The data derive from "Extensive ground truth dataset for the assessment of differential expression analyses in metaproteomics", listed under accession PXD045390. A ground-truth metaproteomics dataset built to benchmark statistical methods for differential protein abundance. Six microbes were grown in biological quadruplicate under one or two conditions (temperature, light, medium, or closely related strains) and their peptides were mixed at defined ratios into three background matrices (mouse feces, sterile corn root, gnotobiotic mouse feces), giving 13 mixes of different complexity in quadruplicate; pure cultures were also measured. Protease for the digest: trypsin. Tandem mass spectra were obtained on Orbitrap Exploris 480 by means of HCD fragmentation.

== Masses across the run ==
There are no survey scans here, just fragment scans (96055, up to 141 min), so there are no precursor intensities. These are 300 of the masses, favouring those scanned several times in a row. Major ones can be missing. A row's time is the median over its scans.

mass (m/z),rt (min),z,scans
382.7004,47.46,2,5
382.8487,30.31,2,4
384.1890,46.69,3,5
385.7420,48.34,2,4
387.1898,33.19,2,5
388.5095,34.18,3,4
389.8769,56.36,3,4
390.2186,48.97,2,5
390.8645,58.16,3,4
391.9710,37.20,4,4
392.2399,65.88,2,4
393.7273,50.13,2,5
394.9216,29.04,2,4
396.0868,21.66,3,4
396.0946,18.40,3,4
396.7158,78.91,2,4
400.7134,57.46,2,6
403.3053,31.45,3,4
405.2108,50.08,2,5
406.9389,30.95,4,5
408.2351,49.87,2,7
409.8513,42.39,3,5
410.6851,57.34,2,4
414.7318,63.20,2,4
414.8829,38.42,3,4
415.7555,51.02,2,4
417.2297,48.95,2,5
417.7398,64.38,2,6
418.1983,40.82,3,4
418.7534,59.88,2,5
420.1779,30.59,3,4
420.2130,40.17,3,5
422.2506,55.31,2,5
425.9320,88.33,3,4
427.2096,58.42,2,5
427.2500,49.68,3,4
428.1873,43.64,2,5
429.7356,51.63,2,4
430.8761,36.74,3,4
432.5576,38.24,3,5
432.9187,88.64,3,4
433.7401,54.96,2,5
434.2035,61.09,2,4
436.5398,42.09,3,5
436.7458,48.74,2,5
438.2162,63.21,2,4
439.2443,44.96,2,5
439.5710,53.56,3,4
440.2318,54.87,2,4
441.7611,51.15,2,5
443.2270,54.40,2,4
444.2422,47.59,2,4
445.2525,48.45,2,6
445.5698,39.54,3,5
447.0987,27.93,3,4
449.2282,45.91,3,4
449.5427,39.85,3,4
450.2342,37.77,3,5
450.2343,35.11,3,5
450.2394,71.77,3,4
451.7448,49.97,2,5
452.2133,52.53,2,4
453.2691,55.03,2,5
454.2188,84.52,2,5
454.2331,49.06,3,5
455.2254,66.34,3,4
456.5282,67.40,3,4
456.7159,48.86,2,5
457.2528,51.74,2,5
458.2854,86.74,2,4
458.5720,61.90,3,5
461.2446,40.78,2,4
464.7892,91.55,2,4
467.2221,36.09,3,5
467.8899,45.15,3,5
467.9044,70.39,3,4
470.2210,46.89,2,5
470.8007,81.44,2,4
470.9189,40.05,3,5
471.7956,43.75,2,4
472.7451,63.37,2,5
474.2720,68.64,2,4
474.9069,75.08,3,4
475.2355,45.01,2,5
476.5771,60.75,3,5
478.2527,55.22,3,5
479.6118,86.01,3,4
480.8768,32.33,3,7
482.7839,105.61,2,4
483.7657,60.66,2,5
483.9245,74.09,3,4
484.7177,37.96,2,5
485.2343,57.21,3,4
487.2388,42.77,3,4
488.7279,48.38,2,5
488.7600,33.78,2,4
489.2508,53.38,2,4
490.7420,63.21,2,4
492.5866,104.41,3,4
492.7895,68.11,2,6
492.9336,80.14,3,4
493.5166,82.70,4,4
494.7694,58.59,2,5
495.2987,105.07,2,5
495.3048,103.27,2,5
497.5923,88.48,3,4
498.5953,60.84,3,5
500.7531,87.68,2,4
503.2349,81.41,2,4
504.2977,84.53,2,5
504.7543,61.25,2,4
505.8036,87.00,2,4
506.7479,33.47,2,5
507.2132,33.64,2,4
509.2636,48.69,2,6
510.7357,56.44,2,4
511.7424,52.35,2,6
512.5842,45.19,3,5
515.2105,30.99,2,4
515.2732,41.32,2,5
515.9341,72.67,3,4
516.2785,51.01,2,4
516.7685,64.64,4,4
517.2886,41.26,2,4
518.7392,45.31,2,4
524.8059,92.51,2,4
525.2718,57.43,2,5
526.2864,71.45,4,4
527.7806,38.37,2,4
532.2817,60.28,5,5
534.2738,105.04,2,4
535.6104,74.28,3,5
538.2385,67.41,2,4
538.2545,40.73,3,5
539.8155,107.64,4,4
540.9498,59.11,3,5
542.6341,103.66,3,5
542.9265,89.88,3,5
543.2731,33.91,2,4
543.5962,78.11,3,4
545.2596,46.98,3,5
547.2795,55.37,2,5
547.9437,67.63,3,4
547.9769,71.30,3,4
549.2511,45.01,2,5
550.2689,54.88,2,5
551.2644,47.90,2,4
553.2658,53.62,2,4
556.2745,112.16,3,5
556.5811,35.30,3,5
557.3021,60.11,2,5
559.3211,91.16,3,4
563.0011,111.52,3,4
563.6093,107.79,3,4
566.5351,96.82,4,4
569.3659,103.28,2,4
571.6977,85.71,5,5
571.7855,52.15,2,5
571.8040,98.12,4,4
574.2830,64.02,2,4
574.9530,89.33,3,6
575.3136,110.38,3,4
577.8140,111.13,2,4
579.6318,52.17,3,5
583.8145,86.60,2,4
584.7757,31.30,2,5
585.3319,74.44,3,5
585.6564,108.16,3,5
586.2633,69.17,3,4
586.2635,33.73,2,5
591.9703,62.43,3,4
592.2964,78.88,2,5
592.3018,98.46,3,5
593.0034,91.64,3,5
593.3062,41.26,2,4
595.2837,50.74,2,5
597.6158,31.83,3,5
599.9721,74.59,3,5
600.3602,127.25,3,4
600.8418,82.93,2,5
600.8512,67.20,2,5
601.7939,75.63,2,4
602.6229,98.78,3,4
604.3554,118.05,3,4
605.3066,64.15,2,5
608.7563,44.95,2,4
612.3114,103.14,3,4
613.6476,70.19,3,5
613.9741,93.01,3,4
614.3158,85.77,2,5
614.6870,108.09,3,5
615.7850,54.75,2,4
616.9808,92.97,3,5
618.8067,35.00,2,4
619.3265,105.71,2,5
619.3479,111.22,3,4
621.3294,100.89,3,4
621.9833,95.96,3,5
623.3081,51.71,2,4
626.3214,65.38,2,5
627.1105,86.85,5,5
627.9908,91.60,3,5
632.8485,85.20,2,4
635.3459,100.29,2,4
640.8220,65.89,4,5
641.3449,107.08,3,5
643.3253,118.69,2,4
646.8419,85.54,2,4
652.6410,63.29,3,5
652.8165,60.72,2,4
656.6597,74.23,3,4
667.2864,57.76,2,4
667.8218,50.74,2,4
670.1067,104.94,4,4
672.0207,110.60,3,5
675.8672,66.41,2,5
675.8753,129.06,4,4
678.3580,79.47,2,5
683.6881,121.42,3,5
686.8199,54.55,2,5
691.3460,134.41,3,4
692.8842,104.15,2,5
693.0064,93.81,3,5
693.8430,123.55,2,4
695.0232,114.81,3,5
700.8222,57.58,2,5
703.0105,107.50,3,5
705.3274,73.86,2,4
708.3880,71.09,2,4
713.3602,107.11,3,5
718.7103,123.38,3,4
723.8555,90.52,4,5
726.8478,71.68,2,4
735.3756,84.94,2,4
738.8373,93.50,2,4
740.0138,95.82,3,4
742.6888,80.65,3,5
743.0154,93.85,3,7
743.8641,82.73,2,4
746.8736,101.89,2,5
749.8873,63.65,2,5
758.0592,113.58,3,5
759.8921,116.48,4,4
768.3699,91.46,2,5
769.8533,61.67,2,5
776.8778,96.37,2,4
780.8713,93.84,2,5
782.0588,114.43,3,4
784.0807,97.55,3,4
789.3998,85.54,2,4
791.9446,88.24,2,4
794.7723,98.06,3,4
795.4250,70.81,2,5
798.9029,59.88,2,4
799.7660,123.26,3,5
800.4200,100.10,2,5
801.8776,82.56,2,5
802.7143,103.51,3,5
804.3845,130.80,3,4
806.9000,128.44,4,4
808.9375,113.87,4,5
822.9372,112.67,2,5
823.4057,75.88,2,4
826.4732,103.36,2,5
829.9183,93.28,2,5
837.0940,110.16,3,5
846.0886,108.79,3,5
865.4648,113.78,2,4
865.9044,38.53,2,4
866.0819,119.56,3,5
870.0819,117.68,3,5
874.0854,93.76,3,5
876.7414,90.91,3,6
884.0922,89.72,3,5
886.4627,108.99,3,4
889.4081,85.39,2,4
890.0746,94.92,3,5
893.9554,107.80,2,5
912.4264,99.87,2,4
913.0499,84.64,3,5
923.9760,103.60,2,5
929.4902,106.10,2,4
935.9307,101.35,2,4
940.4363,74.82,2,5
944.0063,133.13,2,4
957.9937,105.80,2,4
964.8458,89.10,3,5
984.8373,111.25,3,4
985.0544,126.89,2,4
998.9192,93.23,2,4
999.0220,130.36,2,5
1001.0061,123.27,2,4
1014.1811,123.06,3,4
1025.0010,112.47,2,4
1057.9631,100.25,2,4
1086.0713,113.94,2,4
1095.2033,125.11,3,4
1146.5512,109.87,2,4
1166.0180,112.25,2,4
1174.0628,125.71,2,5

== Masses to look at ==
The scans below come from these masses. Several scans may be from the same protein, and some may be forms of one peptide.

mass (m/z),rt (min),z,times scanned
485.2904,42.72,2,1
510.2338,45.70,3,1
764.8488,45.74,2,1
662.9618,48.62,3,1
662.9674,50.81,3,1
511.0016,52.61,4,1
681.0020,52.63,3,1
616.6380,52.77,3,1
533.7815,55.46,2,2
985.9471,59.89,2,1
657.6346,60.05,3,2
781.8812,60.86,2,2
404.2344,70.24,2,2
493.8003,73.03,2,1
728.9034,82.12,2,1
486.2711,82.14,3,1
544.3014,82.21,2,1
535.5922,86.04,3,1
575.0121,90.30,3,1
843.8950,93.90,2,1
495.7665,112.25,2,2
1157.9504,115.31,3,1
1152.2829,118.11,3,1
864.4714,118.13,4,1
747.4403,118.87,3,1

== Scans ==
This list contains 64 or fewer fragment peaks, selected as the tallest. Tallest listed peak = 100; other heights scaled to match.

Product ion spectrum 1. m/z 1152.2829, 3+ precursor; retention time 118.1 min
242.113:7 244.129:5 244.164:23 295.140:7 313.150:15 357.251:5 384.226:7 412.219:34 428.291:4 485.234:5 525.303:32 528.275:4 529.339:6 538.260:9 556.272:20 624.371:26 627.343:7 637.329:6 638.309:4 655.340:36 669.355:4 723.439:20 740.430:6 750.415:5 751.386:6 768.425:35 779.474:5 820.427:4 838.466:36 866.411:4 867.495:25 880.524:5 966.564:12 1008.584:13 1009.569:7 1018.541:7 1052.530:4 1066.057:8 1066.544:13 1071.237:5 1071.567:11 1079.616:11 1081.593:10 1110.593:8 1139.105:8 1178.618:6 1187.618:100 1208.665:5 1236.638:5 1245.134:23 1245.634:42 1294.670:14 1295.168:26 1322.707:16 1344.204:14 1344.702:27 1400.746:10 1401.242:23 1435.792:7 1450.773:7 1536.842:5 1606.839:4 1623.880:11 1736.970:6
Suggested sequence: SGVPGSAVIVVDPGPSPAMLSTINEAGATHLTALPK, 99%
Protein: Pyrroline-5-carboxylate reductase (proC1, Q1MDM9, Rhizobium johnstonii)
Peak labels:
m/z 244.164: y2 +PK
m/z 357.251: y3 +L
m/z 428.291: y4 +A
m/z 529.339: y5 +T
m/z 779.474: y7 +HL
m/z 880.524: y8 +T
m/z 1008.584: y10 +GA
m/z 1079.616: y11 +A
m/z 1208.665: y12 +E
m/z 1322.707: y13 +N
m/z 1435.792: y14 +I
m/z 1536.842: y15 +T
m/z 1623.880: y16 +S
m/z 1736.970: y17 +L
m/z 1018.541: y20++ +PAM
m/z 1110.593: y22++ +PS
m/z 1139.105: y23++ +G
m/z 1187.618: y24++ +P
m/z 1245.134: y25++ +D
m/z 1294.670: y26++ +V
m/z 1344.204: y27++ +V
m/z 1400.746: y28++ +I
m/z 1071.237: y33+++
m/z 244.129: b3 +SGV
m/z 485.234: b6 +PGS
m/z 556.272: b7 +A
m/z 655.340: b8 +V
m/z 768.425: b9 +I
m/z 867.495: b10 +V
m/z 966.564: b11 +V
m/z 1081.593: b12 +D
m/z 1606.839: y16-NH3
m/z 1178.618: y24-H2O++
m/z 1236.638: y25-NH3++
m/z 538.260: b7-H2O
m/z 637.329: b8-H2O
m/z 750.415: b9-H2O
m/z 528.275: a7
m/z 627.343: a8
m/z 740.430: a9
m/z 242.113: int. PGS
m/z 313.150: int. PGSA
m/z 412.219: int. PGSAV
m/z 525.303: int. PGSAVI
m/z 1071.567: y33+++ iso1
m/z 1245.634: y25++ iso1
m/z 1295.168: y26++ iso1
m/z 1344.702: y27++ iso1
m/z 1401.242: y28++ iso1

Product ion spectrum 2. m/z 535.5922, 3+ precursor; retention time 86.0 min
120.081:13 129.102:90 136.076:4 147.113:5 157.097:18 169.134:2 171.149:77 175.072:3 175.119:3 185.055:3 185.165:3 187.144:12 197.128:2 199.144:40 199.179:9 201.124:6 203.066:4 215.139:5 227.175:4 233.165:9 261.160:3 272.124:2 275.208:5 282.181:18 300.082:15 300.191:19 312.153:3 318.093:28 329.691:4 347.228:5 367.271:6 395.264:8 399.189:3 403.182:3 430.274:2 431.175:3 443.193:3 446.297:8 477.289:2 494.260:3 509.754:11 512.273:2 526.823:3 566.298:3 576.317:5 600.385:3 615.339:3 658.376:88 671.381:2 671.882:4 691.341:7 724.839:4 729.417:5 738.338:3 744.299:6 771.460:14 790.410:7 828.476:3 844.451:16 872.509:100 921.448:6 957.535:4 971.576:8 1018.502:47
Suggested sequence: GVDSDLPMVDWDKK, 99%
Protein: Peptidase (RL0418, Q1MM93, Rhizobium johnstonii)
Peak labels:
m/z 147.113: y1 +K
m/z 275.208: y2 +K
m/z 576.317: y4 +WD
m/z 691.341: y5 +D
m/z 790.410: y6 +V
m/z 921.448: y7 +M
m/z 1018.502: y8 +P
m/z 509.754: y8++
m/z 566.298: y9++ +L
m/z 724.839: y12++ +DSD
m/z 157.097: b2 +GV
m/z 272.124: b3 +D
m/z 129.102: a2
m/z 300.082: int. DSD-H2O
m/z 318.093: int. DSD
m/z 431.175: int. DSDL
m/z 443.193: int. PMVD
m/z 744.299: int. PMVDWD
Looks chimeric with: VVTIPDVSIK [z=2] - b2 199.144, b3 300.191, y3 347.228, y4 446.297, y6 658.376, y7 771.460, y8 872.509, y9 971.576

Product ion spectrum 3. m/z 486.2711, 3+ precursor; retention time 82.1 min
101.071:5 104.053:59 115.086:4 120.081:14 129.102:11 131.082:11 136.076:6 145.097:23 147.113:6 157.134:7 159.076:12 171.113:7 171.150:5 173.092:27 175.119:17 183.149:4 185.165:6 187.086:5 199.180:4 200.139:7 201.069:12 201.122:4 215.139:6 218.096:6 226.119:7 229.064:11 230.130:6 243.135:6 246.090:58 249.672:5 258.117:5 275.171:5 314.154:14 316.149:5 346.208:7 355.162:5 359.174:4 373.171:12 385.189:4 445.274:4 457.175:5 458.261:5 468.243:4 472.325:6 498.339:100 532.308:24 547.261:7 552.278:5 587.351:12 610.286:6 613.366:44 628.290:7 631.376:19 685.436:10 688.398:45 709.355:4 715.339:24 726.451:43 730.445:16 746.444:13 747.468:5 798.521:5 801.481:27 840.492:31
Suggested sequence: SAVGPDTVVVSVAAGK, 99%
Protein: Pyrroline-5-carboxylate reductase (proC1, Q1MDM9, Rhizobium johnstonii)
Peak labels:
m/z 147.113: y1 +K
m/z 275.171: y3 +AG
m/z 346.208: y4 +A
m/z 445.274: y5 +V
m/z 532.308: y6 +S
m/z 631.376: y7 +V
m/z 730.445: y8 +V
m/z 159.076: b2 +SA
m/z 628.290: b7
m/z 129.102: y1-H2O
m/z 613.366: y7-H2O
m/z 610.286: b7-H2O
m/z 709.355: b8-H2O
m/z 131.082: a2

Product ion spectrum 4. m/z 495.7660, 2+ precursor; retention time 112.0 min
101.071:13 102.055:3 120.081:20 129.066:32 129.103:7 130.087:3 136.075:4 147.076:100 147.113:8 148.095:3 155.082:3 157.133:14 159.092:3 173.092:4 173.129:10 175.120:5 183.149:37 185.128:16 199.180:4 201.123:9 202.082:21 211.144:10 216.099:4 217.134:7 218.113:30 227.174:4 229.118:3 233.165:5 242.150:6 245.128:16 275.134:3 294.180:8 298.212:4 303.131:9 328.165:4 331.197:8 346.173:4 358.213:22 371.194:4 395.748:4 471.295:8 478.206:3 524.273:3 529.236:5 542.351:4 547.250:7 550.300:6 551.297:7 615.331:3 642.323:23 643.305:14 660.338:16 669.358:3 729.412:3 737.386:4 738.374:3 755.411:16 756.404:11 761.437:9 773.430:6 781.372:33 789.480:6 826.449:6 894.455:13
Suggested sequence: SNTPFLLAGA, 99%
Protein: Peptidase (RL0418, Q1MM93, Rhizobium johnstonii)
Peak labels:
m/z 147.076: y2 +GA
m/z 218.113: y3 +A
m/z 331.197: y4 +L
m/z 202.082: b2 +SN
m/z 303.131: b3 +T
m/z 547.250: b5 +PF
m/z 660.338: b6 +L
m/z 129.066: y2-H2O
m/z 529.236: b5-H2O
m/z 642.323: b6-H2O
m/z 643.305: b6-NH3
m/z 755.411: b7-H2O
m/z 826.449: b8-H2O
m/z 275.134: a3
m/z 157.133: int. LA-CO
m/z 185.128: int. LA
m/z 199.180: int. LL-CO
m/z 216.099: int. NT
m/z 217.134: int. PF-CO
m/z 227.174: int. LL
m/z 242.150: int. LAG
m/z 245.128: int. PF
m/z 298.212: int. LLA
m/z 328.165: int. TPF-H2O
m/z 346.173: int. TPF
m/z 358.213: int. PFL
m/z 471.295: int. PFLL
m/z 120.081: imm. F

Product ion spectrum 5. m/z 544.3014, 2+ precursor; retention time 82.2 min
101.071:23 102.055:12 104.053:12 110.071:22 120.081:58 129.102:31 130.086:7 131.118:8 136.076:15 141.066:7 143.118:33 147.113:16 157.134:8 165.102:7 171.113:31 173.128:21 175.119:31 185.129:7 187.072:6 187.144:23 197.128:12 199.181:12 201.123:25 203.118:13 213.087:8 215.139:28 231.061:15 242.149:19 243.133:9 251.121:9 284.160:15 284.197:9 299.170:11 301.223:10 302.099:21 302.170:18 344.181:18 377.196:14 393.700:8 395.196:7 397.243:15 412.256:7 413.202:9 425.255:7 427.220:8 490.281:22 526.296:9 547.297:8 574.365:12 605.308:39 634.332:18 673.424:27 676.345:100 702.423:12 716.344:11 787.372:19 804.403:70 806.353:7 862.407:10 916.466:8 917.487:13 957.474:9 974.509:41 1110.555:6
Suggested sequence: LGLQADLAMR, 99%
Protein: Pyrroline-5-carboxylate reductase (proC1, Q1MDM9, Rhizobium johnstonii)
Peak labels:
m/z 175.119: y1 +R
m/z 377.196: y3 +AM
m/z 490.281: y4 +L
m/z 605.308: y5 +D
m/z 676.345: y6 +A
m/z 804.403: y7 +Q
m/z 917.487: y8 +L
m/z 974.509: y9 +G
m/z 171.113: b2 +LG
m/z 284.197: b3 +L
m/z 412.256: b4 +Q
m/z 787.372: y7-NH3
m/z 393.700: y7-H2O++
m/z 957.474: y9-NH3
m/z 143.118: a2
m/z 299.170: int. GLQ
m/z 101.071: imm. Q
m/z 104.053: imm. M

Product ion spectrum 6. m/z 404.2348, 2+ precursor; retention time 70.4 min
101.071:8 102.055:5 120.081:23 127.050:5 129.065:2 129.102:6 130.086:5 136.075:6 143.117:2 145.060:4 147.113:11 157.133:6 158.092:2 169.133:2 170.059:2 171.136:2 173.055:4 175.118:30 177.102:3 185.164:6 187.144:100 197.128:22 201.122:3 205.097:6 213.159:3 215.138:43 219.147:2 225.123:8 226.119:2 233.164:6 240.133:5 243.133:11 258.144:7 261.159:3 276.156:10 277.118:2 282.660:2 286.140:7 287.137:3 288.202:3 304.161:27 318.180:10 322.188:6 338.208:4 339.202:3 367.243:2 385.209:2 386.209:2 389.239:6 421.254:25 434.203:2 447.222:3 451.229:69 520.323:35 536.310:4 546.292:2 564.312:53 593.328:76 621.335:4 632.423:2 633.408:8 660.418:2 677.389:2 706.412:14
Suggested sequence: TLGFLEK, 80%; or TLGFIEK, 15%
The I/L forms fit the peaks equally well.
Protein: Pyrroline-5-carboxylate reductase (proC1, Q1MDM9, Rhizobium johnstonii)
Peak labels (first sequence):
m/z 147.113: y1 +K
m/z 276.156: y2 +E
m/z 389.239: y3 +L
m/z 536.310: y4 +F
m/z 593.328: y5 +G
m/z 706.412: y6 +L
m/z 215.138: b2 +TL
m/z 129.102: y1-H2O
m/z 130.086: y1-NH3
m/z 258.144: y2-H2O
m/z 197.128: b2-H2O
m/z 187.144: a2
m/z 177.102: int. GF-CO
m/z 205.097: int. GF
m/z 225.123: int. LE-H2O
m/z 233.164: int. FL-CO
m/z 243.133: int. LE
m/z 261.159: int. FL
m/z 318.180: int. LGF
m/z 447.222: int. GFLE
m/z 102.055: imm. E
m/z 120.081: imm. F

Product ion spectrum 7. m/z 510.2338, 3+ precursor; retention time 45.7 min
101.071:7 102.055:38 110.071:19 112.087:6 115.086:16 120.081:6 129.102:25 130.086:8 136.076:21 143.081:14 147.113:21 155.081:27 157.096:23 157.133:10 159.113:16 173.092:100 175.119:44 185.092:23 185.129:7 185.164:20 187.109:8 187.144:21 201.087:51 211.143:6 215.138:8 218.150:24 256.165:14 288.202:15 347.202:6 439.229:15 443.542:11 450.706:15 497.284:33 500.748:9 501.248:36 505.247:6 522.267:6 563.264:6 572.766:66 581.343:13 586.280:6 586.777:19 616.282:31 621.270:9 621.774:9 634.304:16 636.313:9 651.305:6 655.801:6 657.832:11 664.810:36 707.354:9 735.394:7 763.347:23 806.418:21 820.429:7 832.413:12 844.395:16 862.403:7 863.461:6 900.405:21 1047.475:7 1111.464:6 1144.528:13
Suggested sequence: AEPSPFHEASEEAK, 99%
Protein: Peptidase (RL0418, Q1MM93, Rhizobium johnstonii)
Peak labels:
m/z 147.113: y1 +K
m/z 218.150: y2 +A
m/z 563.264: y5 +SEE
m/z 634.304: y6 +A
m/z 763.347: y7 +E
m/z 900.405: y8 +H
m/z 450.706: y8++
m/z 1047.475: y9 +F
m/z 1144.528: y10 +P
m/z 572.766: y10++
m/z 616.282: y11++ +S
m/z 664.810: y12++ +P
m/z 443.542: y12+++
m/z 201.087: b2 +AE
m/z 129.102: y1-H2O
m/z 130.086: y1-NH3
m/z 655.801: y12-H2O++
m/z 173.092: a2
m/z 157.096: int. PS-CO
m/z 185.092: int. PS
m/z 102.055: imm. E
m/z 110.071: imm. H
m/z 120.081: imm. F

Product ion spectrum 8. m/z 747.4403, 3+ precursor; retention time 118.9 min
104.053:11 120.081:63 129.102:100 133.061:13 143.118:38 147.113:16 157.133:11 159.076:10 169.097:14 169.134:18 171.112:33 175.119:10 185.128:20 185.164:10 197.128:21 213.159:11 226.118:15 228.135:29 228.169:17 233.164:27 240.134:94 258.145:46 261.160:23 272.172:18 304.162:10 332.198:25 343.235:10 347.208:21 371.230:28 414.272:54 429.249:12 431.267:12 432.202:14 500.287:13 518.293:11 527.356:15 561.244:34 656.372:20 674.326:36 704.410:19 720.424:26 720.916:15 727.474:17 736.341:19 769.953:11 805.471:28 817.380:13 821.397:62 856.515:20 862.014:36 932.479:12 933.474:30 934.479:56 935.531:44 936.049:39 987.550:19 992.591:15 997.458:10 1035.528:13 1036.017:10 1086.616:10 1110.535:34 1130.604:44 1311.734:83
Suggested sequence: ASVLFLAVKPQVMETVLPAVK, 99%
Protein: Pyrroline-5-carboxylate reductase (proC1, Q1MDM9, Rhizobium johnstonii)
Peak labels:
m/z 147.113: y1 +K
m/z 414.272: y4 +PAV
m/z 527.356: y5 +L
m/z 727.474: y7 +TV
m/z 856.515: y8 +E
m/z 987.550: y9 +M
m/z 1086.616: y10 +V
m/z 1311.734: y12 +PQ
m/z 656.372: y12++
m/z 720.424: y13++ +K
m/z 769.953: y14++ +V
m/z 805.471: y15++ +A
m/z 862.014: y16++ +L
m/z 159.076: b2 +AS
m/z 258.145: b3 +V
m/z 371.230: b4 +L
m/z 518.293: b5 +F
m/z 129.102: y1-H2O
m/z 228.169: y2-H2O
m/z 240.134: b3-H2O
m/z 500.287: b5-H2O
m/z 343.235: a4
m/z 143.118: int. AV-CO
m/z 157.133: int. LA-CO
m/z 169.097: int. PA
m/z 171.112: int. AV
m/z 185.128: int. LA
m/z 185.164: int. VL-CO
m/z 213.159: int. VL
m/z 226.118: int. PQ
m/z 228.135: int. QV
m/z 233.164: int. LF-CO
m/z 261.160: int. LF
m/z 332.198: int. FLA
m/z 431.267: int. FLAV
m/z 104.053: imm. M
m/z 120.081: imm. F

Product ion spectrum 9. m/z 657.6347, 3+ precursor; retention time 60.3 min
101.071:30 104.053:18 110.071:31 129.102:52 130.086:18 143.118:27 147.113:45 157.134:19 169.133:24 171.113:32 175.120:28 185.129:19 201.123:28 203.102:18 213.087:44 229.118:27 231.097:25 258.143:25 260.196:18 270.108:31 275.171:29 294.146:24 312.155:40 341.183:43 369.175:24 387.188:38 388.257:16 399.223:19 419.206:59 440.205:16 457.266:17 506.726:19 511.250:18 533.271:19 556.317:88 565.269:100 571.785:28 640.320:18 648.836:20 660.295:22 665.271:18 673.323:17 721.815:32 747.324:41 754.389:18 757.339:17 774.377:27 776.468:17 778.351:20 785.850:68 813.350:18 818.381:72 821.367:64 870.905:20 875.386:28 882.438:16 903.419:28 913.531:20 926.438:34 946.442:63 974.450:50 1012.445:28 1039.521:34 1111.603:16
Suggested sequence: ETVAGAGELMHQSPDDASR, 99%
Protein: Pyrroline-5-carboxylate reductase (proC1, Q1MDM9, Rhizobium johnstonii)
Peak labels:
m/z 175.120: y1 +R
m/z 660.295: y6
m/z 747.324: y7 +S
m/z 875.386: y8 +Q
m/z 1012.445: y9 +H
m/z 506.726: y9++
m/z 721.815: y13++
m/z 757.339: y14++ +A
m/z 785.850: y15++ +G
m/z 821.367: y16++ +A
m/z 870.905: y17++ +V
m/z 231.097: b2 +ET
m/z 213.087: b2-H2O
m/z 312.155: b3-H2O
m/z 511.250: b6-H2O
m/z 203.102: a2
m/z 101.071: imm. Q
m/z 104.053: imm. M
m/z 110.071: imm. H
Looks chimeric with: DGPVQGNLDPM[Oxidation]R [z=2] - b3 270.108, b4 369.175, y3 419.206, y7 818.381, y8 946.442

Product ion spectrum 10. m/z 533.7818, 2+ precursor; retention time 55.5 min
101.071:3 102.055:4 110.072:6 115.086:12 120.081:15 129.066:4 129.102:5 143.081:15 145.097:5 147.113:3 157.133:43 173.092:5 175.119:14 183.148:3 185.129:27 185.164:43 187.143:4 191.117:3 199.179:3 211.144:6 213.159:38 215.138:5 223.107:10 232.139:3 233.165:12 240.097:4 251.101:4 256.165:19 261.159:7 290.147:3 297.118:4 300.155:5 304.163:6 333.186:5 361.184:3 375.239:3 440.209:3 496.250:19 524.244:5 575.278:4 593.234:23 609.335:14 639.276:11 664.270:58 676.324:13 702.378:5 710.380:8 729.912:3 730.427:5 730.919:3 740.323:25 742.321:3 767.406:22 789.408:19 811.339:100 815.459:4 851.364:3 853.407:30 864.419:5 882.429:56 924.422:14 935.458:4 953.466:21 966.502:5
Suggested sequence: LADGTIYTGR, 99%
Protein: Peptidase (RL0418, Q1MM93, Rhizobium johnstonii)
Peak labels:
m/z 175.119: y1 +R
m/z 232.139: y2 +G
m/z 333.186: y3 +T
m/z 496.250: y4 +Y
m/z 609.335: y5 +I
m/z 710.380: y6 +T
m/z 767.406: y7 +G
m/z 882.429: y8 +D
m/z 953.466: y9 +A
m/z 185.129: b2 +LA
m/z 300.155: b3 +D
m/z 864.419: y8-H2O
m/z 935.458: y9-H2O
m/z 440.209: b5-H2O
m/z 157.133: a2
Looks chimeric with: AAIFAC[Carbamidomethyl]EER [z=2] - b2 143.081, b3 256.165, y2 304.163, y4 593.234, y5 664.270, y6 811.339, y7 924.422

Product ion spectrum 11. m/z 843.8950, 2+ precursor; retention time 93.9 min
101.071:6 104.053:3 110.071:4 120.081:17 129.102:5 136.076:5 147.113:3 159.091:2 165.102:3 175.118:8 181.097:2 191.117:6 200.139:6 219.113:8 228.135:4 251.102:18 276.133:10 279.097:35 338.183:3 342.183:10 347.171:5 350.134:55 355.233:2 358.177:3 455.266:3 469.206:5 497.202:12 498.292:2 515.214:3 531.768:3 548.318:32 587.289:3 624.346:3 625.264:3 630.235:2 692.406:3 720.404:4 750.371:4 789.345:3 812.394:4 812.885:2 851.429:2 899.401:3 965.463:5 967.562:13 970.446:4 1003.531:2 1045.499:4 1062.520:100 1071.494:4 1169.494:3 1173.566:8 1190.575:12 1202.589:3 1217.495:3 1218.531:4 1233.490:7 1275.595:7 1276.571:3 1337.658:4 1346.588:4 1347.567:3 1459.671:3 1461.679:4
Suggested sequence: DYAFQPNTSDPLYR, 99%
Protein: Epimerase (RL4228, Q1MBG6, Rhizobium johnstonii)
Peak labels:
m/z 175.118: y1 +R
m/z 338.183: y2 +Y
m/z 548.318: y4 +PL
m/z 750.371: y6 +SD
m/z 851.429: y7 +T
m/z 965.463: y8 +N
m/z 1062.520: y9 +P
m/z 531.768: y9++
m/z 1190.575: y10 +Q
m/z 1337.658: y11 +F
m/z 279.097: b2 +DY
m/z 350.134: b3 +A
m/z 497.202: b4 +F
m/z 625.264: b5 +Q
m/z 1045.499: y9-NH3
m/z 1173.566: y10-NH3
m/z 587.289: y10-NH3++
m/z 251.102: a2
m/z 469.206: a4
m/z 191.117: int. AF-CO
m/z 219.113: int. AF
m/z 276.133: int. FQ
m/z 347.171: int. AFQ
m/z 101.071: imm. Q
m/z 120.081: imm. F
m/z 136.076: imm. Y

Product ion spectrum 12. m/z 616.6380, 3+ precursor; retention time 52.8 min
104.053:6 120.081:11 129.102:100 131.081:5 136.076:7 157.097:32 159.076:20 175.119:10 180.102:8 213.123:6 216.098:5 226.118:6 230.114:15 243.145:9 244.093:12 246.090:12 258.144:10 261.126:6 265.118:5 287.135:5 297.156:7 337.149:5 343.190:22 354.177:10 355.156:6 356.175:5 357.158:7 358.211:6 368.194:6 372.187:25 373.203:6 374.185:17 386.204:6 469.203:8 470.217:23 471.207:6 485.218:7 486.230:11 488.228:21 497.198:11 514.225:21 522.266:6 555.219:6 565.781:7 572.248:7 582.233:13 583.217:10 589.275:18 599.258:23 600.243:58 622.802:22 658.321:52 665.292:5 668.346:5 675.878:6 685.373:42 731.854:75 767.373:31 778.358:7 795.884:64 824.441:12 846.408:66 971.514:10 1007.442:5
Suggested sequence: GVTGAFANSGVSDPQRER, 99%
Protein: Pyrroline-5-carboxylate reductase (proC1, Q1MDM9, Rhizobium johnstonii)
Peak labels:
m/z 175.119: y1 +R
m/z 685.373: y5
m/z 343.190: y5++
m/z 522.266: y9++
m/z 565.781: y10++ +S
m/z 622.802: y11++ +N
m/z 658.321: y12++ +A
m/z 731.854: y13++ +F
m/z 767.373: y14++ +A
m/z 795.884: y15++ +G
m/z 846.408: y16++ +T
m/z 157.097: b2 +GV
m/z 258.144: b3 +T
m/z 386.204: b5 +GA
m/z 287.135: y2-NH3
m/z 668.346: y5-NH3
m/z 297.156: b4-H2O
m/z 368.194: b5-H2O
m/z 129.102: a2
m/z 131.081: int. TG-CO
m/z 159.076: int. TG
m/z 226.118: int. PQ
m/z 230.114: int. TGA
m/z 120.081: imm. F

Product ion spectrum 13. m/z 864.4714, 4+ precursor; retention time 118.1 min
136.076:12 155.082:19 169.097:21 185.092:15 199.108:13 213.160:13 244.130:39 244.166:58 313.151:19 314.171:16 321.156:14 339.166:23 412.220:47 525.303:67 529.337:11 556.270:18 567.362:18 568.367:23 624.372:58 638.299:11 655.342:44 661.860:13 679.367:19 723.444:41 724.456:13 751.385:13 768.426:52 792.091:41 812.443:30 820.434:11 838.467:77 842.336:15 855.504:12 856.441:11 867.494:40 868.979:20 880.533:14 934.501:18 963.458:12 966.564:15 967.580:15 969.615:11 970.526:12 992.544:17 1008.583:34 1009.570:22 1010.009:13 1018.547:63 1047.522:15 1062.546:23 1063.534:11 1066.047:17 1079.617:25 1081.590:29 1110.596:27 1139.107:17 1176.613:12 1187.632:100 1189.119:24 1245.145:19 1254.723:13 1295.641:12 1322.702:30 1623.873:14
The same neutral mass as scan 1, at another charge and at about the same time. Recurring here: scan 1's y11, y13, y16, y20++, y22++, y23++, y24++ and y25++.
Suggested sequence: SGVPGSAVIVVDPGPSPAMLSTINEAGATHLTALPK, 90%
Protein: Pyrroline-5-carboxylate reductase (proC1, Q1MDM9, Rhizobium johnstonii)
Peak labels:
m/z 244.166: y2 +PK
m/z 529.337: y5 +TAL
m/z 880.533: y8 +THL
m/z 1008.583: y10 +GA
m/z 1079.617: y11 +A
m/z 1322.702: y13 +NE
m/z 661.860: y13++
m/z 1623.873: y16 +STI
m/z 812.443: y16++
m/z 868.979: y17++ +L
m/z 934.501: y18++ +M
m/z 1018.547: y20++ +PA
m/z 679.367: y20+++
m/z 1110.596: y22++ +PS
m/z 1139.107: y23++ +G
m/z 1187.632: y24++ +P
m/z 792.091: y24+++
m/z 1245.145: y25++ +D
m/z 244.130: b3 +SGV
m/z 556.270: b7
m/z 655.342: b8 +V
m/z 768.426: b9 +I
m/z 867.494: b10 +V
m/z 966.564: b11 +V
m/z 1081.590: b12 +D
m/z 155.082: int. PG
m/z 169.097: int. PA
m/z 185.092: int. PS
m/z 213.160: int. VI
m/z 313.151: int. PGSA
m/z 314.171: int. VVD
m/z 339.166: int. PGPS
m/z 412.220: int. PGSAV
m/z 525.303: int. PGSAVI

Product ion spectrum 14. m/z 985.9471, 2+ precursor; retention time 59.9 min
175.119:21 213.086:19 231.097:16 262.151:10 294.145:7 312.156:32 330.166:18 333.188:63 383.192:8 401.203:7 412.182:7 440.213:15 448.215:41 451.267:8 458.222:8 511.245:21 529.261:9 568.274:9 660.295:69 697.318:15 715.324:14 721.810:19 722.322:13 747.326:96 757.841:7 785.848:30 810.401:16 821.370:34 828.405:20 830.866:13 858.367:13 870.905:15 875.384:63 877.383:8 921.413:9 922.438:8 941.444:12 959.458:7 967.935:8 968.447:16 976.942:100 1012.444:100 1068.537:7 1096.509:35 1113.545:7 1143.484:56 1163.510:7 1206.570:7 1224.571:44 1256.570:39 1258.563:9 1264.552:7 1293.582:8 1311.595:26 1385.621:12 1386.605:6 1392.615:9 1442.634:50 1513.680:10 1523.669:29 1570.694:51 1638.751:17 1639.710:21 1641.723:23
Same neutral mass as scan 9, at another charge and at about the same time. Recurring here: scan 9's y1, y6, y7, y8, y9, y15++, y16++ and y17++.
Suggested sequence: ETVAGAGELMHQSPDDASR, 99%
Protein: Pyrroline-5-carboxylate reductase (proC1, Q1MDM9, Rhizobium johnstonii)
Peak labels:
m/z 175.119: y1 +R
m/z 262.151: y2 +S
m/z 333.188: y3 +A
m/z 448.215: y4 +D
m/z 660.295: y6 +PD
m/z 747.326: y7 +S
m/z 875.384: y8 +Q
m/z 1012.444: y9 +H
m/z 1143.484: y10 +M
m/z 1256.570: y11 +L
m/z 1385.621: y12 +E
m/z 1442.634: y13 +G
m/z 1513.680: y14 +A
m/z 1570.694: y15 +G
m/z 785.848: y15++
m/z 1641.723: y16 +A
m/z 821.370: y16++
m/z 870.905: y17++ +V
m/z 231.097: b2 +ET
m/z 330.166: b3 +V
m/z 401.203: b4 +A
m/z 458.222: b5 +G
m/z 529.261: b6 +A
m/z 715.324: b8 +GE
m/z 828.405: b9 +L
m/z 959.458: b10 +M
m/z 1096.509: b11 +H
m/z 1224.571: b12 +Q
m/z 1311.595: b13 +S
m/z 1523.669: b15 +PD
m/z 858.367: y8-NH3
m/z 213.086: b2-H2O
m/z 312.156: b3-H2O
m/z 383.192: b4-H2O
m/z 440.213: b5-H2O
m/z 511.245: b6-H2O
m/z 568.274: b7-H2O
m/z 697.318: b8-H2O
m/z 810.401: b9-H2O
m/z 941.444: b10-H2O
m/z 1293.582: b13-H2O
m/z 976.942: parent-H2O++

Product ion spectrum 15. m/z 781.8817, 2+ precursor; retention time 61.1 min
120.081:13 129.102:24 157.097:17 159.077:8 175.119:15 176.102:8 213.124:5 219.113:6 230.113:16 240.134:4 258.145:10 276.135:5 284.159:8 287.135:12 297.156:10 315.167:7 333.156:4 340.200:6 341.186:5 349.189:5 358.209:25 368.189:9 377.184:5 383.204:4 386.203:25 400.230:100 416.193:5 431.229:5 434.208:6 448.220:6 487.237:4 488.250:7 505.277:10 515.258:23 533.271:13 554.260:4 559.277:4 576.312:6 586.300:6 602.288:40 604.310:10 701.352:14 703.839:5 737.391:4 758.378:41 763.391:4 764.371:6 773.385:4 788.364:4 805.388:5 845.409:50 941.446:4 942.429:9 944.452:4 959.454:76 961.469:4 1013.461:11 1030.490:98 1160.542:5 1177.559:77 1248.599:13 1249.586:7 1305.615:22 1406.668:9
Against scan 12, this peptide measures about 285.14 Da lighter. Shared peaks include that scan's b2, b3, b5 and y1. Shifted by that mass, divided by the ion's charge: scan 12's y5 to 400.230 (y3 here), y16++ to 703.839 (y14++ here).
Suggested sequence: GVTGAFANSGVSDPQR, 99%
Protein: Pyrroline-5-carboxylate reductase (proC1, Q1MDM9, Rhizobium johnstonii)
Peak labels:
m/z 175.119: y1 +R
m/z 400.230: y3 +PQ
m/z 515.258: y4 +D
m/z 602.288: y5 +S
m/z 701.352: y6 +V
m/z 758.378: y7 +G
m/z 845.409: y8 +S
m/z 959.454: y9 +N
m/z 1030.490: y10 +A
m/z 1177.559: y11 +F
m/z 1248.599: y12 +A
m/z 1305.615: y13 +G
m/z 1406.668: y14 +T
m/z 703.839: y14++
m/z 157.097: b2 +GV
m/z 258.145: b3 +T
m/z 315.167: b4 +G
m/z 386.203: b5 +A
m/z 533.271: b6 +F
m/z 604.310: b7 +A
m/z 805.388: b9 +NS
m/z 961.469: b11 +GV
m/z 383.204: y3-NH3
m/z 941.446: y9-H2O
m/z 942.429: y9-NH3
m/z 1013.461: y10-NH3
m/z 1160.542: y11-NH3
m/z 240.134: b3-H2O
m/z 297.156: b4-H2O
m/z 368.189: b5-H2O
m/z 586.300: b7-H2O
m/z 788.364: b9-NH3
m/z 944.452: b11-NH3
m/z 129.102: a2
m/z 358.209: a5
m/z 505.277: a6
m/z 576.312: a7
m/z 159.077: int. TG
m/z 219.113: int. AF
m/z 230.113: int. TGA
m/z 276.135: int. GAF
m/z 333.156: int. FAN
m/z 377.184: int. TGAF
m/z 120.081: imm. F

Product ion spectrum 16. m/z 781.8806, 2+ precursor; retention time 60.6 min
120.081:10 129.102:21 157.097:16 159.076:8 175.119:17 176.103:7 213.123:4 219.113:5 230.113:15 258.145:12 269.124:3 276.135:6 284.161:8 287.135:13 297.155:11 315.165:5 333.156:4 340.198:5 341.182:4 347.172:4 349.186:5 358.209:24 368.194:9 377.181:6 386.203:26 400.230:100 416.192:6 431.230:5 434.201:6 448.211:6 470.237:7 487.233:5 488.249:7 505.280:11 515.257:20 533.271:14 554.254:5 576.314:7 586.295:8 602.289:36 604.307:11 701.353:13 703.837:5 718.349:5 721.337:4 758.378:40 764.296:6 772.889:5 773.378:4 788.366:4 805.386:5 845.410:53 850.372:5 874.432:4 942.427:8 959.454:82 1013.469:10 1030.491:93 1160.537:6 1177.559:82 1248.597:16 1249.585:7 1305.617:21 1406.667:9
Same precursor as scan 15 and at about the same time. The peaks in common include scan 15's y8, y9, y10, y11, y12, y13, y14 and y14++.
Suggested sequence: GVTGAFANSGVSDPQR, 99%
Protein: Pyrroline-5-carboxylate reductase (proC1, Q1MDM9, Rhizobium johnstonii)
Peak labels:
m/z 175.119: y1 +R
m/z 400.230: y3 +PQ
m/z 515.257: y4 +D
m/z 602.289: y5 +S
m/z 701.353: y6 +V
m/z 758.378: y7 +G
m/z 845.410: y8 +S
m/z 959.454: y9 +N
m/z 1030.491: y10 +A
m/z 1177.559: y11 +F
m/z 1248.597: y12 +A
m/z 1305.617: y13 +G
m/z 1406.667: y14 +T
m/z 703.837: y14++
m/z 157.097: b2 +GV
m/z 258.145: b3 +T
m/z 315.165: b4 +G
m/z 386.203: b5 +A
m/z 533.271: b6 +F
m/z 604.307: b7 +A
m/z 718.349: b8 +N
m/z 805.386: b9 +S
m/z 942.427: y9-NH3
m/z 1013.469: y10-NH3
m/z 1160.537: y11-NH3
m/z 297.155: b4-H2O
m/z 368.194: b5-H2O
m/z 586.295: b7-H2O
m/z 129.102: a2
m/z 358.209: a5
m/z 505.280: a6
m/z 576.314: a7
m/z 159.076: int. TG
m/z 219.113: int. AF
m/z 230.113: int. TGA
m/z 276.135: int. GAF
m/z 333.156: int. FAN
m/z 347.172: int. GAFA
m/z 377.181: int. TGAF
m/z 120.081: imm. F

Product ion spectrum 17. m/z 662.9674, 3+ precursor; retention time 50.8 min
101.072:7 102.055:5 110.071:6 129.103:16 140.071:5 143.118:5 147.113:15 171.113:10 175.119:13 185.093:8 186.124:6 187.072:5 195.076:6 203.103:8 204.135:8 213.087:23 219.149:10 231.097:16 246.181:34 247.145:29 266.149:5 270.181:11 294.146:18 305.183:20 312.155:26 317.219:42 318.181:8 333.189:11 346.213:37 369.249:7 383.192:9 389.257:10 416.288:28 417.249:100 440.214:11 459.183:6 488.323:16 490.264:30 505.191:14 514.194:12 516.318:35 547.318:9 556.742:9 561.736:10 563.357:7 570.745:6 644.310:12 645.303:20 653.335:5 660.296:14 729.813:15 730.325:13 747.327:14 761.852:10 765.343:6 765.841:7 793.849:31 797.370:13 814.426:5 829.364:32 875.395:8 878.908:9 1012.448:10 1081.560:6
Compared with scan 9, the neutral mass is about 16.00 Da heavier. Shared peaks include that scan's b2, y1, y6, y7, y8 and y9. Moved by the same mass, divided by the ion's charge: scan 9's y13++ to 729.813, y14++ to 765.343, y15++ to 793.849, y16++ to 829.364, y17++ to 878.908.
Suggested sequence: ETVAGAGELM[Oxidation]HQSPDDASR, 99%
Protein: Pyrroline-5-carboxylate reductase (proC1, Q1MDM9, Rhizobium johnstonii)
Peak labels:
m/z 175.119: y1 +R
m/z 333.189: y3 +AS
m/z 660.296: y6 +PDD
m/z 747.327: y7 +S
m/z 875.395: y8 +Q
m/z 1012.448: y9 +H
m/z 729.813: y13++
m/z 765.343: y14++ +A
m/z 793.849: y15++ +G
m/z 829.364: y16++ +A
m/z 878.908: y17++ +V
m/z 231.097: b2 +ET
m/z 761.852: y15-CH4SO++
m/z 797.370: y16-CH4SO++
m/z 213.087: b2-H2O
m/z 312.155: b3-H2O
m/z 383.192: b4-H2O
m/z 440.214: b5-H2O
m/z 102.055: a1
m/z 203.103: a2
m/z 101.072: imm. Q
m/z 110.071: imm. H
m/z 765.841: y14++ iso1

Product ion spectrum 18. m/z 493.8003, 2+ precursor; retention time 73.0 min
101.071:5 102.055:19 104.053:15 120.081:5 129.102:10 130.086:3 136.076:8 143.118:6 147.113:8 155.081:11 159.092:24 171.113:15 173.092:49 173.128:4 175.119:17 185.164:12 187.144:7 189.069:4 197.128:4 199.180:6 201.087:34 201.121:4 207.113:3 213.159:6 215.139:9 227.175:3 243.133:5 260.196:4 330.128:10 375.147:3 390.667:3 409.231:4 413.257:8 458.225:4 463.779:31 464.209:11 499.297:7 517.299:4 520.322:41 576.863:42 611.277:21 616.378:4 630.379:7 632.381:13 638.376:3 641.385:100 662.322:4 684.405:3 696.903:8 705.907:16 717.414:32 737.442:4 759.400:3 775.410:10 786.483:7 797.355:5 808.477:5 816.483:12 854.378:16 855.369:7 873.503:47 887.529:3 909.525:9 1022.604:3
Suggested sequence: IGVSLQEIK, 99%
Protein: Peptidase (RL0418, Q1MM93, Rhizobium johnstonii)
Peak labels:
m/z 147.113: y1 +K
m/z 260.196: y2 +I
m/z 517.299: y4 +QE
m/z 630.379: y5 +L
m/z 717.414: y6 +S
m/z 816.483: y7 +V
m/z 873.503: y8 +G
m/z 171.113: b2 +IG
m/z 129.102: y1-H2O
m/z 130.086: y1-NH3
m/z 143.118: a2
m/z 101.071: imm. Q
m/z 102.055: imm. E
Looks chimeric with: MGWFSSDR [z=2] - y1 175.119, b2 189.069, b3 375.147, y4 464.209, y5 611.277, y6 797.355, y7 854.378

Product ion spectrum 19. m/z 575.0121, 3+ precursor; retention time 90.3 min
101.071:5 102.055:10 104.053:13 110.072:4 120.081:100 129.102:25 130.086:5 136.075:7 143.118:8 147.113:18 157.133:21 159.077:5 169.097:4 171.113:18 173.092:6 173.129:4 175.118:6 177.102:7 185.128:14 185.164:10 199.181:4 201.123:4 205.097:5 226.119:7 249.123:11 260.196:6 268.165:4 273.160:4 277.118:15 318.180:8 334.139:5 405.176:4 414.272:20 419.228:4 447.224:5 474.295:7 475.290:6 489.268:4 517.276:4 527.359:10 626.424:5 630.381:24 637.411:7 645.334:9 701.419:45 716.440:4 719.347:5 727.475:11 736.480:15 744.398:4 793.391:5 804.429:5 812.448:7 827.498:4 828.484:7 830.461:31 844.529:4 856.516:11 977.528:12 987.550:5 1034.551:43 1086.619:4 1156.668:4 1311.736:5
Relative to scan 8, this peptide measures about 517.28 Da lighter. The peaks in common include that scan's y1, y4, y5, y7, y8, y9, y10 and y12.
Suggested sequence: LAVKPQVMETVLPAVK, 99%
Protein: Pyrroline-5-carboxylate reductase (proC1, Q1MDM9, Rhizobium johnstonii)
Peak labels:
m/z 147.113: y1 +K
m/z 414.272: y4 +PAV
m/z 527.359: y5 +L
m/z 626.424: y6 +V
m/z 727.475: y7 +T
m/z 856.516: y8 +E
m/z 987.550: y9 +M
m/z 1086.619: y10 +V
m/z 1311.736: y12 +PQ
m/z 185.128: b2 +LA
m/z 637.411: b6
m/z 736.480: b7 +V
m/z 129.102: y1-H2O
m/z 130.086: y1-NH3
m/z 157.133: a2
m/z 268.165: int. PAV
m/z 101.071: imm. Q
m/z 102.055: imm. E
m/z 104.053: imm. M

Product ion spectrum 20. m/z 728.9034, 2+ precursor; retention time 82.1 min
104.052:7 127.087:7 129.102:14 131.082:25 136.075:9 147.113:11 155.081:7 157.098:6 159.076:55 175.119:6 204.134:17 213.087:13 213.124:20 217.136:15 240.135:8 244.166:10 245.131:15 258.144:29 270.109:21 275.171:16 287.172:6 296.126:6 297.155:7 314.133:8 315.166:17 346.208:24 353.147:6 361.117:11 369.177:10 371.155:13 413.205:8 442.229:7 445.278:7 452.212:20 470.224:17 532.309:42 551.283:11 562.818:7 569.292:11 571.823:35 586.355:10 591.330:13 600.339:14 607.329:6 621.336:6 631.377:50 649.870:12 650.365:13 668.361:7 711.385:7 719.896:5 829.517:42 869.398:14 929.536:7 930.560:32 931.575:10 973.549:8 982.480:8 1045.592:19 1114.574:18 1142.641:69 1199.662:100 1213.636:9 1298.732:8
The same neutral mass as scan 3, at another charge and at about the same time. The peaks in common include scan 3's b2, y1, y3, y4, y5, y6 and y7.
Suggested sequence: SAVGPDTVVVSVAAGK, 99%
Protein: Pyrroline-5-carboxylate reductase (proC1, Q1MDM9, Rhizobium johnstonii)
Peak labels:
m/z 147.113: y1 +K
m/z 204.134: y2 +G
m/z 275.171: y3 +A
m/z 346.208: y4 +A
m/z 445.278: y5 +V
m/z 532.309: y6 +S
m/z 631.377: y7 +V
m/z 829.517: y9 +VV
m/z 930.560: y10 +T
m/z 1045.592: y11 +D
m/z 1142.641: y12 +P
m/z 571.823: y12++
m/z 1199.662: y13 +G
m/z 600.339: y13++
m/z 1298.732: y14 +V
m/z 649.870: y14++
m/z 159.076: b2 +SA
m/z 258.144: b3 +V
m/z 315.166: b4 +G
m/z 129.102: y1-H2O
m/z 562.818: y12-H2O++
m/z 591.330: y13-H2O++
m/z 240.135: b3-H2O
m/z 297.155: b4-H2O
m/z 131.082: a2
m/z 287.172: a4
m/z 719.896: parent-H2O++
m/z 127.087: int. GP-CO
m/z 155.081: int. GP
m/z 157.098: int. VG
m/z 213.087: int. PD
m/z 270.109: int. GPD
m/z 296.126: int. PDT-H2O
m/z 314.133: int. PDT
m/z 369.177: int. VGPD
m/z 371.155: int. GPDT
m/z 413.205: int. PDTV

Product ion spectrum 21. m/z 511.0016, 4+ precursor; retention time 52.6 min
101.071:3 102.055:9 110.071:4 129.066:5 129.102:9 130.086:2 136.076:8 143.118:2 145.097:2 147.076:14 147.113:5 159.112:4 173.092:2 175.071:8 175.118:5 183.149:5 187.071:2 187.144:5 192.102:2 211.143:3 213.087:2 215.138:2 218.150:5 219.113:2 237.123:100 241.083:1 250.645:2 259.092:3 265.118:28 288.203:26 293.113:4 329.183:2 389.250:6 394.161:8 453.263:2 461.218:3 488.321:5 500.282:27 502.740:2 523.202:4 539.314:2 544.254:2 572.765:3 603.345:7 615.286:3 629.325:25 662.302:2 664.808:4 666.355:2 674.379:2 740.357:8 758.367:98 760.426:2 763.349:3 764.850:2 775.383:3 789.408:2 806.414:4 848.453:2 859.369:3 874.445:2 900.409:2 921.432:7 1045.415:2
Relative to scan 7, this peptide measures about 512.30 Da heavier. The peaks in common include scan 7's y1, y2, y7, y8, y10++ and y12++.
Suggested sequence: SSPLKAEPSPFHEASEEAK, 90%
Protein: Peptidase (RL0418, Q1MM93, Rhizobium johnstonii)
Peak labels:
m/z 147.113: y1 +K
m/z 218.150: y2 +A
m/z 763.349: y7
m/z 900.409: y8 +H
m/z 572.765: y10++ +PF
m/z 664.808: y12++ +PS
m/z 764.850: y14++ +AE
m/z 175.071: b2 +SS
m/z 129.102: y1-H2O
m/z 130.086: y1-NH3
m/z 329.183: y3-H2O
m/z 147.076: a2
m/z 102.055: imm. E
m/z 110.071: imm. H
Looks chimeric with: TYEEPDLR [z=2] - y1 175.118, b2 265.118, y2 288.203, b3 394.161, y4 500.282, b4 523.202, y5 629.325, y6 758.367, y7 921.432

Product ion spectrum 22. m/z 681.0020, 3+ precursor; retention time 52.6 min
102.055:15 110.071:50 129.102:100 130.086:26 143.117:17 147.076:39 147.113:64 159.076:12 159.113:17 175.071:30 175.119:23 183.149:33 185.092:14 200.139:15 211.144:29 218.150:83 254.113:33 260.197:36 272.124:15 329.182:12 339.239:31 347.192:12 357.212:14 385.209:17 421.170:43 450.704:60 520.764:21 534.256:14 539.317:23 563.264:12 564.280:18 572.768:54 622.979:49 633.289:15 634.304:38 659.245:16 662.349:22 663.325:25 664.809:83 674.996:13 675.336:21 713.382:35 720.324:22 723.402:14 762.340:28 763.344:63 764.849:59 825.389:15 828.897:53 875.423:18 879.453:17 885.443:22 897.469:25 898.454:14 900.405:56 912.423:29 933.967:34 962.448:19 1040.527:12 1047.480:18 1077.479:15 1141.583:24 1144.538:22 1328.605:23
The same neutral mass as scan 21, in a different charge state and at about the same time. Shared peaks include that scan's b2, y1, y2, y7, y8, y10++, y12++ and y14++.
Suggested sequence: SSPLKAEPSPFHEASEEAK, 99%
Protein: Peptidase (RL0418, Q1MM93, Rhizobium johnstonii)
Peak labels:
m/z 147.113: y1 +K
m/z 218.150: y2 +A
m/z 347.192: y3 +E
m/z 563.264: y5 +SE
m/z 634.304: y6 +A
m/z 763.344: y7 +E
m/z 900.405: y8 +H
m/z 450.704: y8++
m/z 1047.480: y9 +F
m/z 572.768: y10++ +P
m/z 1328.605: y12 +PS
m/z 664.809: y12++
m/z 764.849: y14++ +AE
m/z 828.897: y15++ +K
m/z 885.443: y16++ +L
m/z 933.967: y17++ +P
m/z 622.979: y17+++
m/z 175.071: b2 +SS
m/z 272.124: b3 +P
m/z 385.209: b4 +L
m/z 713.382: b7 +KAE
m/z 897.469: b9 +PS
m/z 1141.583: b11 +PF
m/z 912.423: b17++
m/z 129.102: y1-H2O
m/z 130.086: y1-NH3
m/z 200.139: y2-H2O
m/z 329.182: y3-H2O
m/z 720.324: y13-H2O++
m/z 254.113: b3-H2O
m/z 879.453: b9-H2O
m/z 147.076: a2
m/z 357.212: a4
m/z 674.996: parent-H2O+++
m/z 159.076: int. AS
m/z 183.149: int. PL-CO
m/z 185.092: int. SP
m/z 211.144: int. PL
m/z 339.239: int. PLK
m/z 539.317: int. PLKAE
m/z 102.055: imm. E
m/z 110.071: imm. H
m/z 675.336: parent-H2O+++ iso1
Looks chimeric with: GINDSLEDTQNR [z=2] - y1 175.119, y6 762.340, y7 875.423, y8 962.448, y9 1077.479

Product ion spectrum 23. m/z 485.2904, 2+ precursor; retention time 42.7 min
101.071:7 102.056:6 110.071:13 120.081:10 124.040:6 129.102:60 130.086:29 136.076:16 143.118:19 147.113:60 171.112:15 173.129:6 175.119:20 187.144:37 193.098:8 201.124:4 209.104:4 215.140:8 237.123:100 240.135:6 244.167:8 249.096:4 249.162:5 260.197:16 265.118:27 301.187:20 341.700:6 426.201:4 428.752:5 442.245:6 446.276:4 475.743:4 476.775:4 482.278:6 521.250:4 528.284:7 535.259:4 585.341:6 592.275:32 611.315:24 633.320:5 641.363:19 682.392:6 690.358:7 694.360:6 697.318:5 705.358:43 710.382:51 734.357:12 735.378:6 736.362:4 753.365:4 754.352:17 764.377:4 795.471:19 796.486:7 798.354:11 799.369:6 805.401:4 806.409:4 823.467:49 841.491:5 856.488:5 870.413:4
Suggested sequence: LPRDEVLK, 80%
Protein: Peptidase (RL0418, Q1MM93, Rhizobium johnstonii), if the peptide is right
Peak labels:
m/z 147.113: y1 +K
m/z 260.197: y2 +L
m/z 856.488: y7
m/z 428.752: y7++
m/z 611.315: b5
m/z 710.382: b6 +V
m/z 823.467: b7 +L
m/z 129.102: y1-H2O
m/z 130.086: y1-NH3
m/z 682.392: a6
m/z 795.471: a7
m/z 476.775: parent-NH3++
m/z 102.056: imm. E

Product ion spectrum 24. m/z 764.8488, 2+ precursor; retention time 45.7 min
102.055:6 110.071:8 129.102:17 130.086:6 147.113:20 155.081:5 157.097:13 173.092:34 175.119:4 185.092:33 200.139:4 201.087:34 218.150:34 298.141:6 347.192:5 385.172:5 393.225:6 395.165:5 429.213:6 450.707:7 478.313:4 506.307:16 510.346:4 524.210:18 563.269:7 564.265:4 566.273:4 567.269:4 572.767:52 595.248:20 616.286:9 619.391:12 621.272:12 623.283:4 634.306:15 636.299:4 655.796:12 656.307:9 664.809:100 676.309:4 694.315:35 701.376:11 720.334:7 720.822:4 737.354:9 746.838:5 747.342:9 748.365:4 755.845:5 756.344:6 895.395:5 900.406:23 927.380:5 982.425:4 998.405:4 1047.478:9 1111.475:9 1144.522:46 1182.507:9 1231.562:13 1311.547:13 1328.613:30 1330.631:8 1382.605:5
The same neutral mass as scan 7, in a different charge state and at about the same time. The peaks in common include that scan's y6, y8, y8++, y9, y10, y10++, y11++ and y12++.
Suggested sequence: AEPSPFHEASEEAK, 99%
Protein: Peptidase (RL0418, Q1MM93, Rhizobium johnstonii)
Peak labels:
m/z 147.113: y1 +K
m/z 218.150: y2 +A
m/z 347.192: y3 +E
m/z 563.269: y5 +SE
m/z 634.306: y6 +A
m/z 900.406: y8 +HE
m/z 450.707: y8++
m/z 1047.478: y9 +F
m/z 1144.522: y10 +P
m/z 572.767: y10++
m/z 1231.562: y11 +S
m/z 616.286: y11++
m/z 1328.613: y12 +P
m/z 664.809: y12++
m/z 201.087: b2 +AE
m/z 298.141: b3 +P
m/z 385.172: b4 +S
m/z 895.395: b8
m/z 1182.507: b11 +ASE
m/z 1311.547: b12 +E
m/z 129.102: y1-H2O
m/z 130.086: y1-NH3
m/z 200.139: y2-H2O
m/z 720.822: y13-NH3++
m/z 173.092: a2
m/z 755.845: parent-H2O++
m/z 756.344: parent-NH3++
m/z 157.097: int. PS-CO
m/z 185.092: int. PS
m/z 429.213: int. PSPF
m/z 566.273: int. PSPFH
m/z 102.055: imm. E
m/z 110.071: imm. H

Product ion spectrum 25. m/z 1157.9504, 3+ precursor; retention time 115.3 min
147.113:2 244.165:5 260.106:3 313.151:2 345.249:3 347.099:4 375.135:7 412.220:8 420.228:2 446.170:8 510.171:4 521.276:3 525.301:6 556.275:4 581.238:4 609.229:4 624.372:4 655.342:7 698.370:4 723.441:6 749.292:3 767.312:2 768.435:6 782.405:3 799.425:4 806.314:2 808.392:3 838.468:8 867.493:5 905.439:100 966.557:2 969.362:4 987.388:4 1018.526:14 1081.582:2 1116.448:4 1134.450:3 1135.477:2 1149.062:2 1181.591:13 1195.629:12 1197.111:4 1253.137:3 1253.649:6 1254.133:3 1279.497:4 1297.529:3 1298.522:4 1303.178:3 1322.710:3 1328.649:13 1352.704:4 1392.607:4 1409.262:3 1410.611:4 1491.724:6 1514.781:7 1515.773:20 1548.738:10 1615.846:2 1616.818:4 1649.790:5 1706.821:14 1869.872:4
Suggested sequence: SGVPGSAVIVVDPGPSPAM[Oxidation]LSTINEAGATHLTALPK selected as M+1, 85%
Protein: Pyrroline-5-carboxylate reductase (proC1, Q1MDM9, Rhizobium johnstonii)
Peak labels:
m/z 147.113: y1 +K
m/z 244.165: y2 +P
m/z 1322.710: y13
m/z 1195.629: y24++
m/z 1253.137: y25++ +D
m/z 556.275: b7
m/z 655.342: b8 +V
m/z 768.435: b9 +I
m/z 867.493: b10 +V
m/z 966.557: b11 +V
m/z 1081.582: b12 +D
m/z 1253.649: y25++ iso1

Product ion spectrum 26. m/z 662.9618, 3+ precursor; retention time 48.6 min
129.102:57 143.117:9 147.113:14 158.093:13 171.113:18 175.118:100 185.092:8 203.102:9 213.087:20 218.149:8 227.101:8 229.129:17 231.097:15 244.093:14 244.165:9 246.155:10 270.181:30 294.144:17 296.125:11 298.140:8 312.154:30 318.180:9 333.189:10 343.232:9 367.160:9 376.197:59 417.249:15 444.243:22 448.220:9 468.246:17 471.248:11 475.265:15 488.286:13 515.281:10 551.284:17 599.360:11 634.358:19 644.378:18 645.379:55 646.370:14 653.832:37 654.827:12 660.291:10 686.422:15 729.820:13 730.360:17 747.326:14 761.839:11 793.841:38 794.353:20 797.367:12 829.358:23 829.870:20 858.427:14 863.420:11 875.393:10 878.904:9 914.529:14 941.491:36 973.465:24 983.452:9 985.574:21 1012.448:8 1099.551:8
Same precursor as scan 17, but 2 min earlier. Shared peaks include that scan's y6, y7, y8, y9, y13++, y15++, y16++ and y17++.
Suggested sequence: ETVAGAGELM[Oxidation]HQSPDDASR, 99%
Protein: Pyrroline-5-carboxylate reductase (proC1, Q1MDM9, Rhizobium johnstonii)
Peak labels:
m/z 175.118: y1 +R
m/z 333.189: y3 +AS
m/z 448.220: y4 +D
m/z 660.291: y6 +PD
m/z 747.326: y7 +S
m/z 875.393: y8 +Q
m/z 1012.448: y9 +H
m/z 729.820: y13++
m/z 793.841: y15++ +GA
m/z 829.358: y16++ +A
m/z 878.904: y17++ +V
m/z 231.097: b2 +ET
m/z 158.093: y1-NH3
m/z 797.367: y16-CH4SO++
m/z 213.087: b2-H2O
m/z 312.154: b3-H2O
m/z 761.839: b15-NH3++
m/z 203.102: a2

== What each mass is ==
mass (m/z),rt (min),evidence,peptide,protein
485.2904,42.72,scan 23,LPRDEVLK (uncertain),"Peptidase (Q1MM93), if the peptide is right"
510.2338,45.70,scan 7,AEPSPFHEASEEAK,Peptidase (Q1MM93)
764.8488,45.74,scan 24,AEPSPFHEASEEAK,Peptidase (Q1MM93)
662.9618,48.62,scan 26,ETVAGAGELM[Oxidation]HQSPDDASR,proC1
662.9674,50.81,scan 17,ETVAGAGELM[Oxidation]HQSPDDASR,proC1
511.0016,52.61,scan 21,SSPLKAEPSPFHEASEEAK,Peptidase (Q1MM93)
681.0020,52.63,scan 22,SSPLKAEPSPFHEASEEAK,Peptidase (Q1MM93)
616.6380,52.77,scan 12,GVTGAFANSGVSDPQRER,proC1
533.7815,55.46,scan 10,LADGTIYTGR,Peptidase (Q1MM93)
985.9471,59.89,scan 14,ETVAGAGELMHQSPDDASR,proC1
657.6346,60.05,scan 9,ETVAGAGELMHQSPDDASR,proC1
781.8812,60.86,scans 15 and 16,GVTGAFANSGVSDPQR,proC1
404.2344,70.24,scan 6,TLGFLEK (I or L uncertain),proC1
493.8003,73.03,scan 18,IGVSLQEIK,Peptidase (Q1MM93)
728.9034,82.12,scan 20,SAVGPDTVVVSVAAGK,proC1
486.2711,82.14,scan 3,SAVGPDTVVVSVAAGK,proC1
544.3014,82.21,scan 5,LGLQADLAMR,proC1
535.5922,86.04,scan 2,GVDSDLPMVDWDKK,Peptidase (Q1MM93)
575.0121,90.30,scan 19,LAVKPQVMETVLPAVK,proC1
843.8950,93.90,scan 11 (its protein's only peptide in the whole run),DYAFQPNTSDPLYR,Epimerase (Q1MBG6) (rests on one peptide)
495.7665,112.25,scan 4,SNTPFLLAGA,Peptidase (Q1MM93)
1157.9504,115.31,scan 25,SGVPGSAVIVVDPGPSPAM[Oxidation]LSTINEAGATHLTALPK selected as M+1,proC1
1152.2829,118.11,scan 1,SGVPGSAVIVVDPGPSPAMLSTINEAGATHLTALPK,proC1
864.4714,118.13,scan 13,SGVPGSAVIVVDPGPSPAMLSTINEAGATHLTALPK,proC1
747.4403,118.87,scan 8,ASVLFLAVKPQVMETVLPAVK,proC1

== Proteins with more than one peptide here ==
- Scans 1, 3, 5, 6, 8, 9, 12, 13, 14, 15, 16, 17, 19, 20, 25 and 26: 9 peptides of Pyrroline-5-carboxylate reductase (proC1, Q1MDM9, Rhizobium johnstonii). These scans cover residues 31-66, 70-113, 134-151, 199-208 and 212-230 of its 275 residues.
- Scans 2, 4, 7, 10, 18, 21, 22 and 24: 6 peptides of Peptidase (RL0418, Q1MM93, Rhizobium johnstonii). These scans cover residues 170-197, 229-238 and 263-286 of its 327 residues. Scan 23 may belong here too.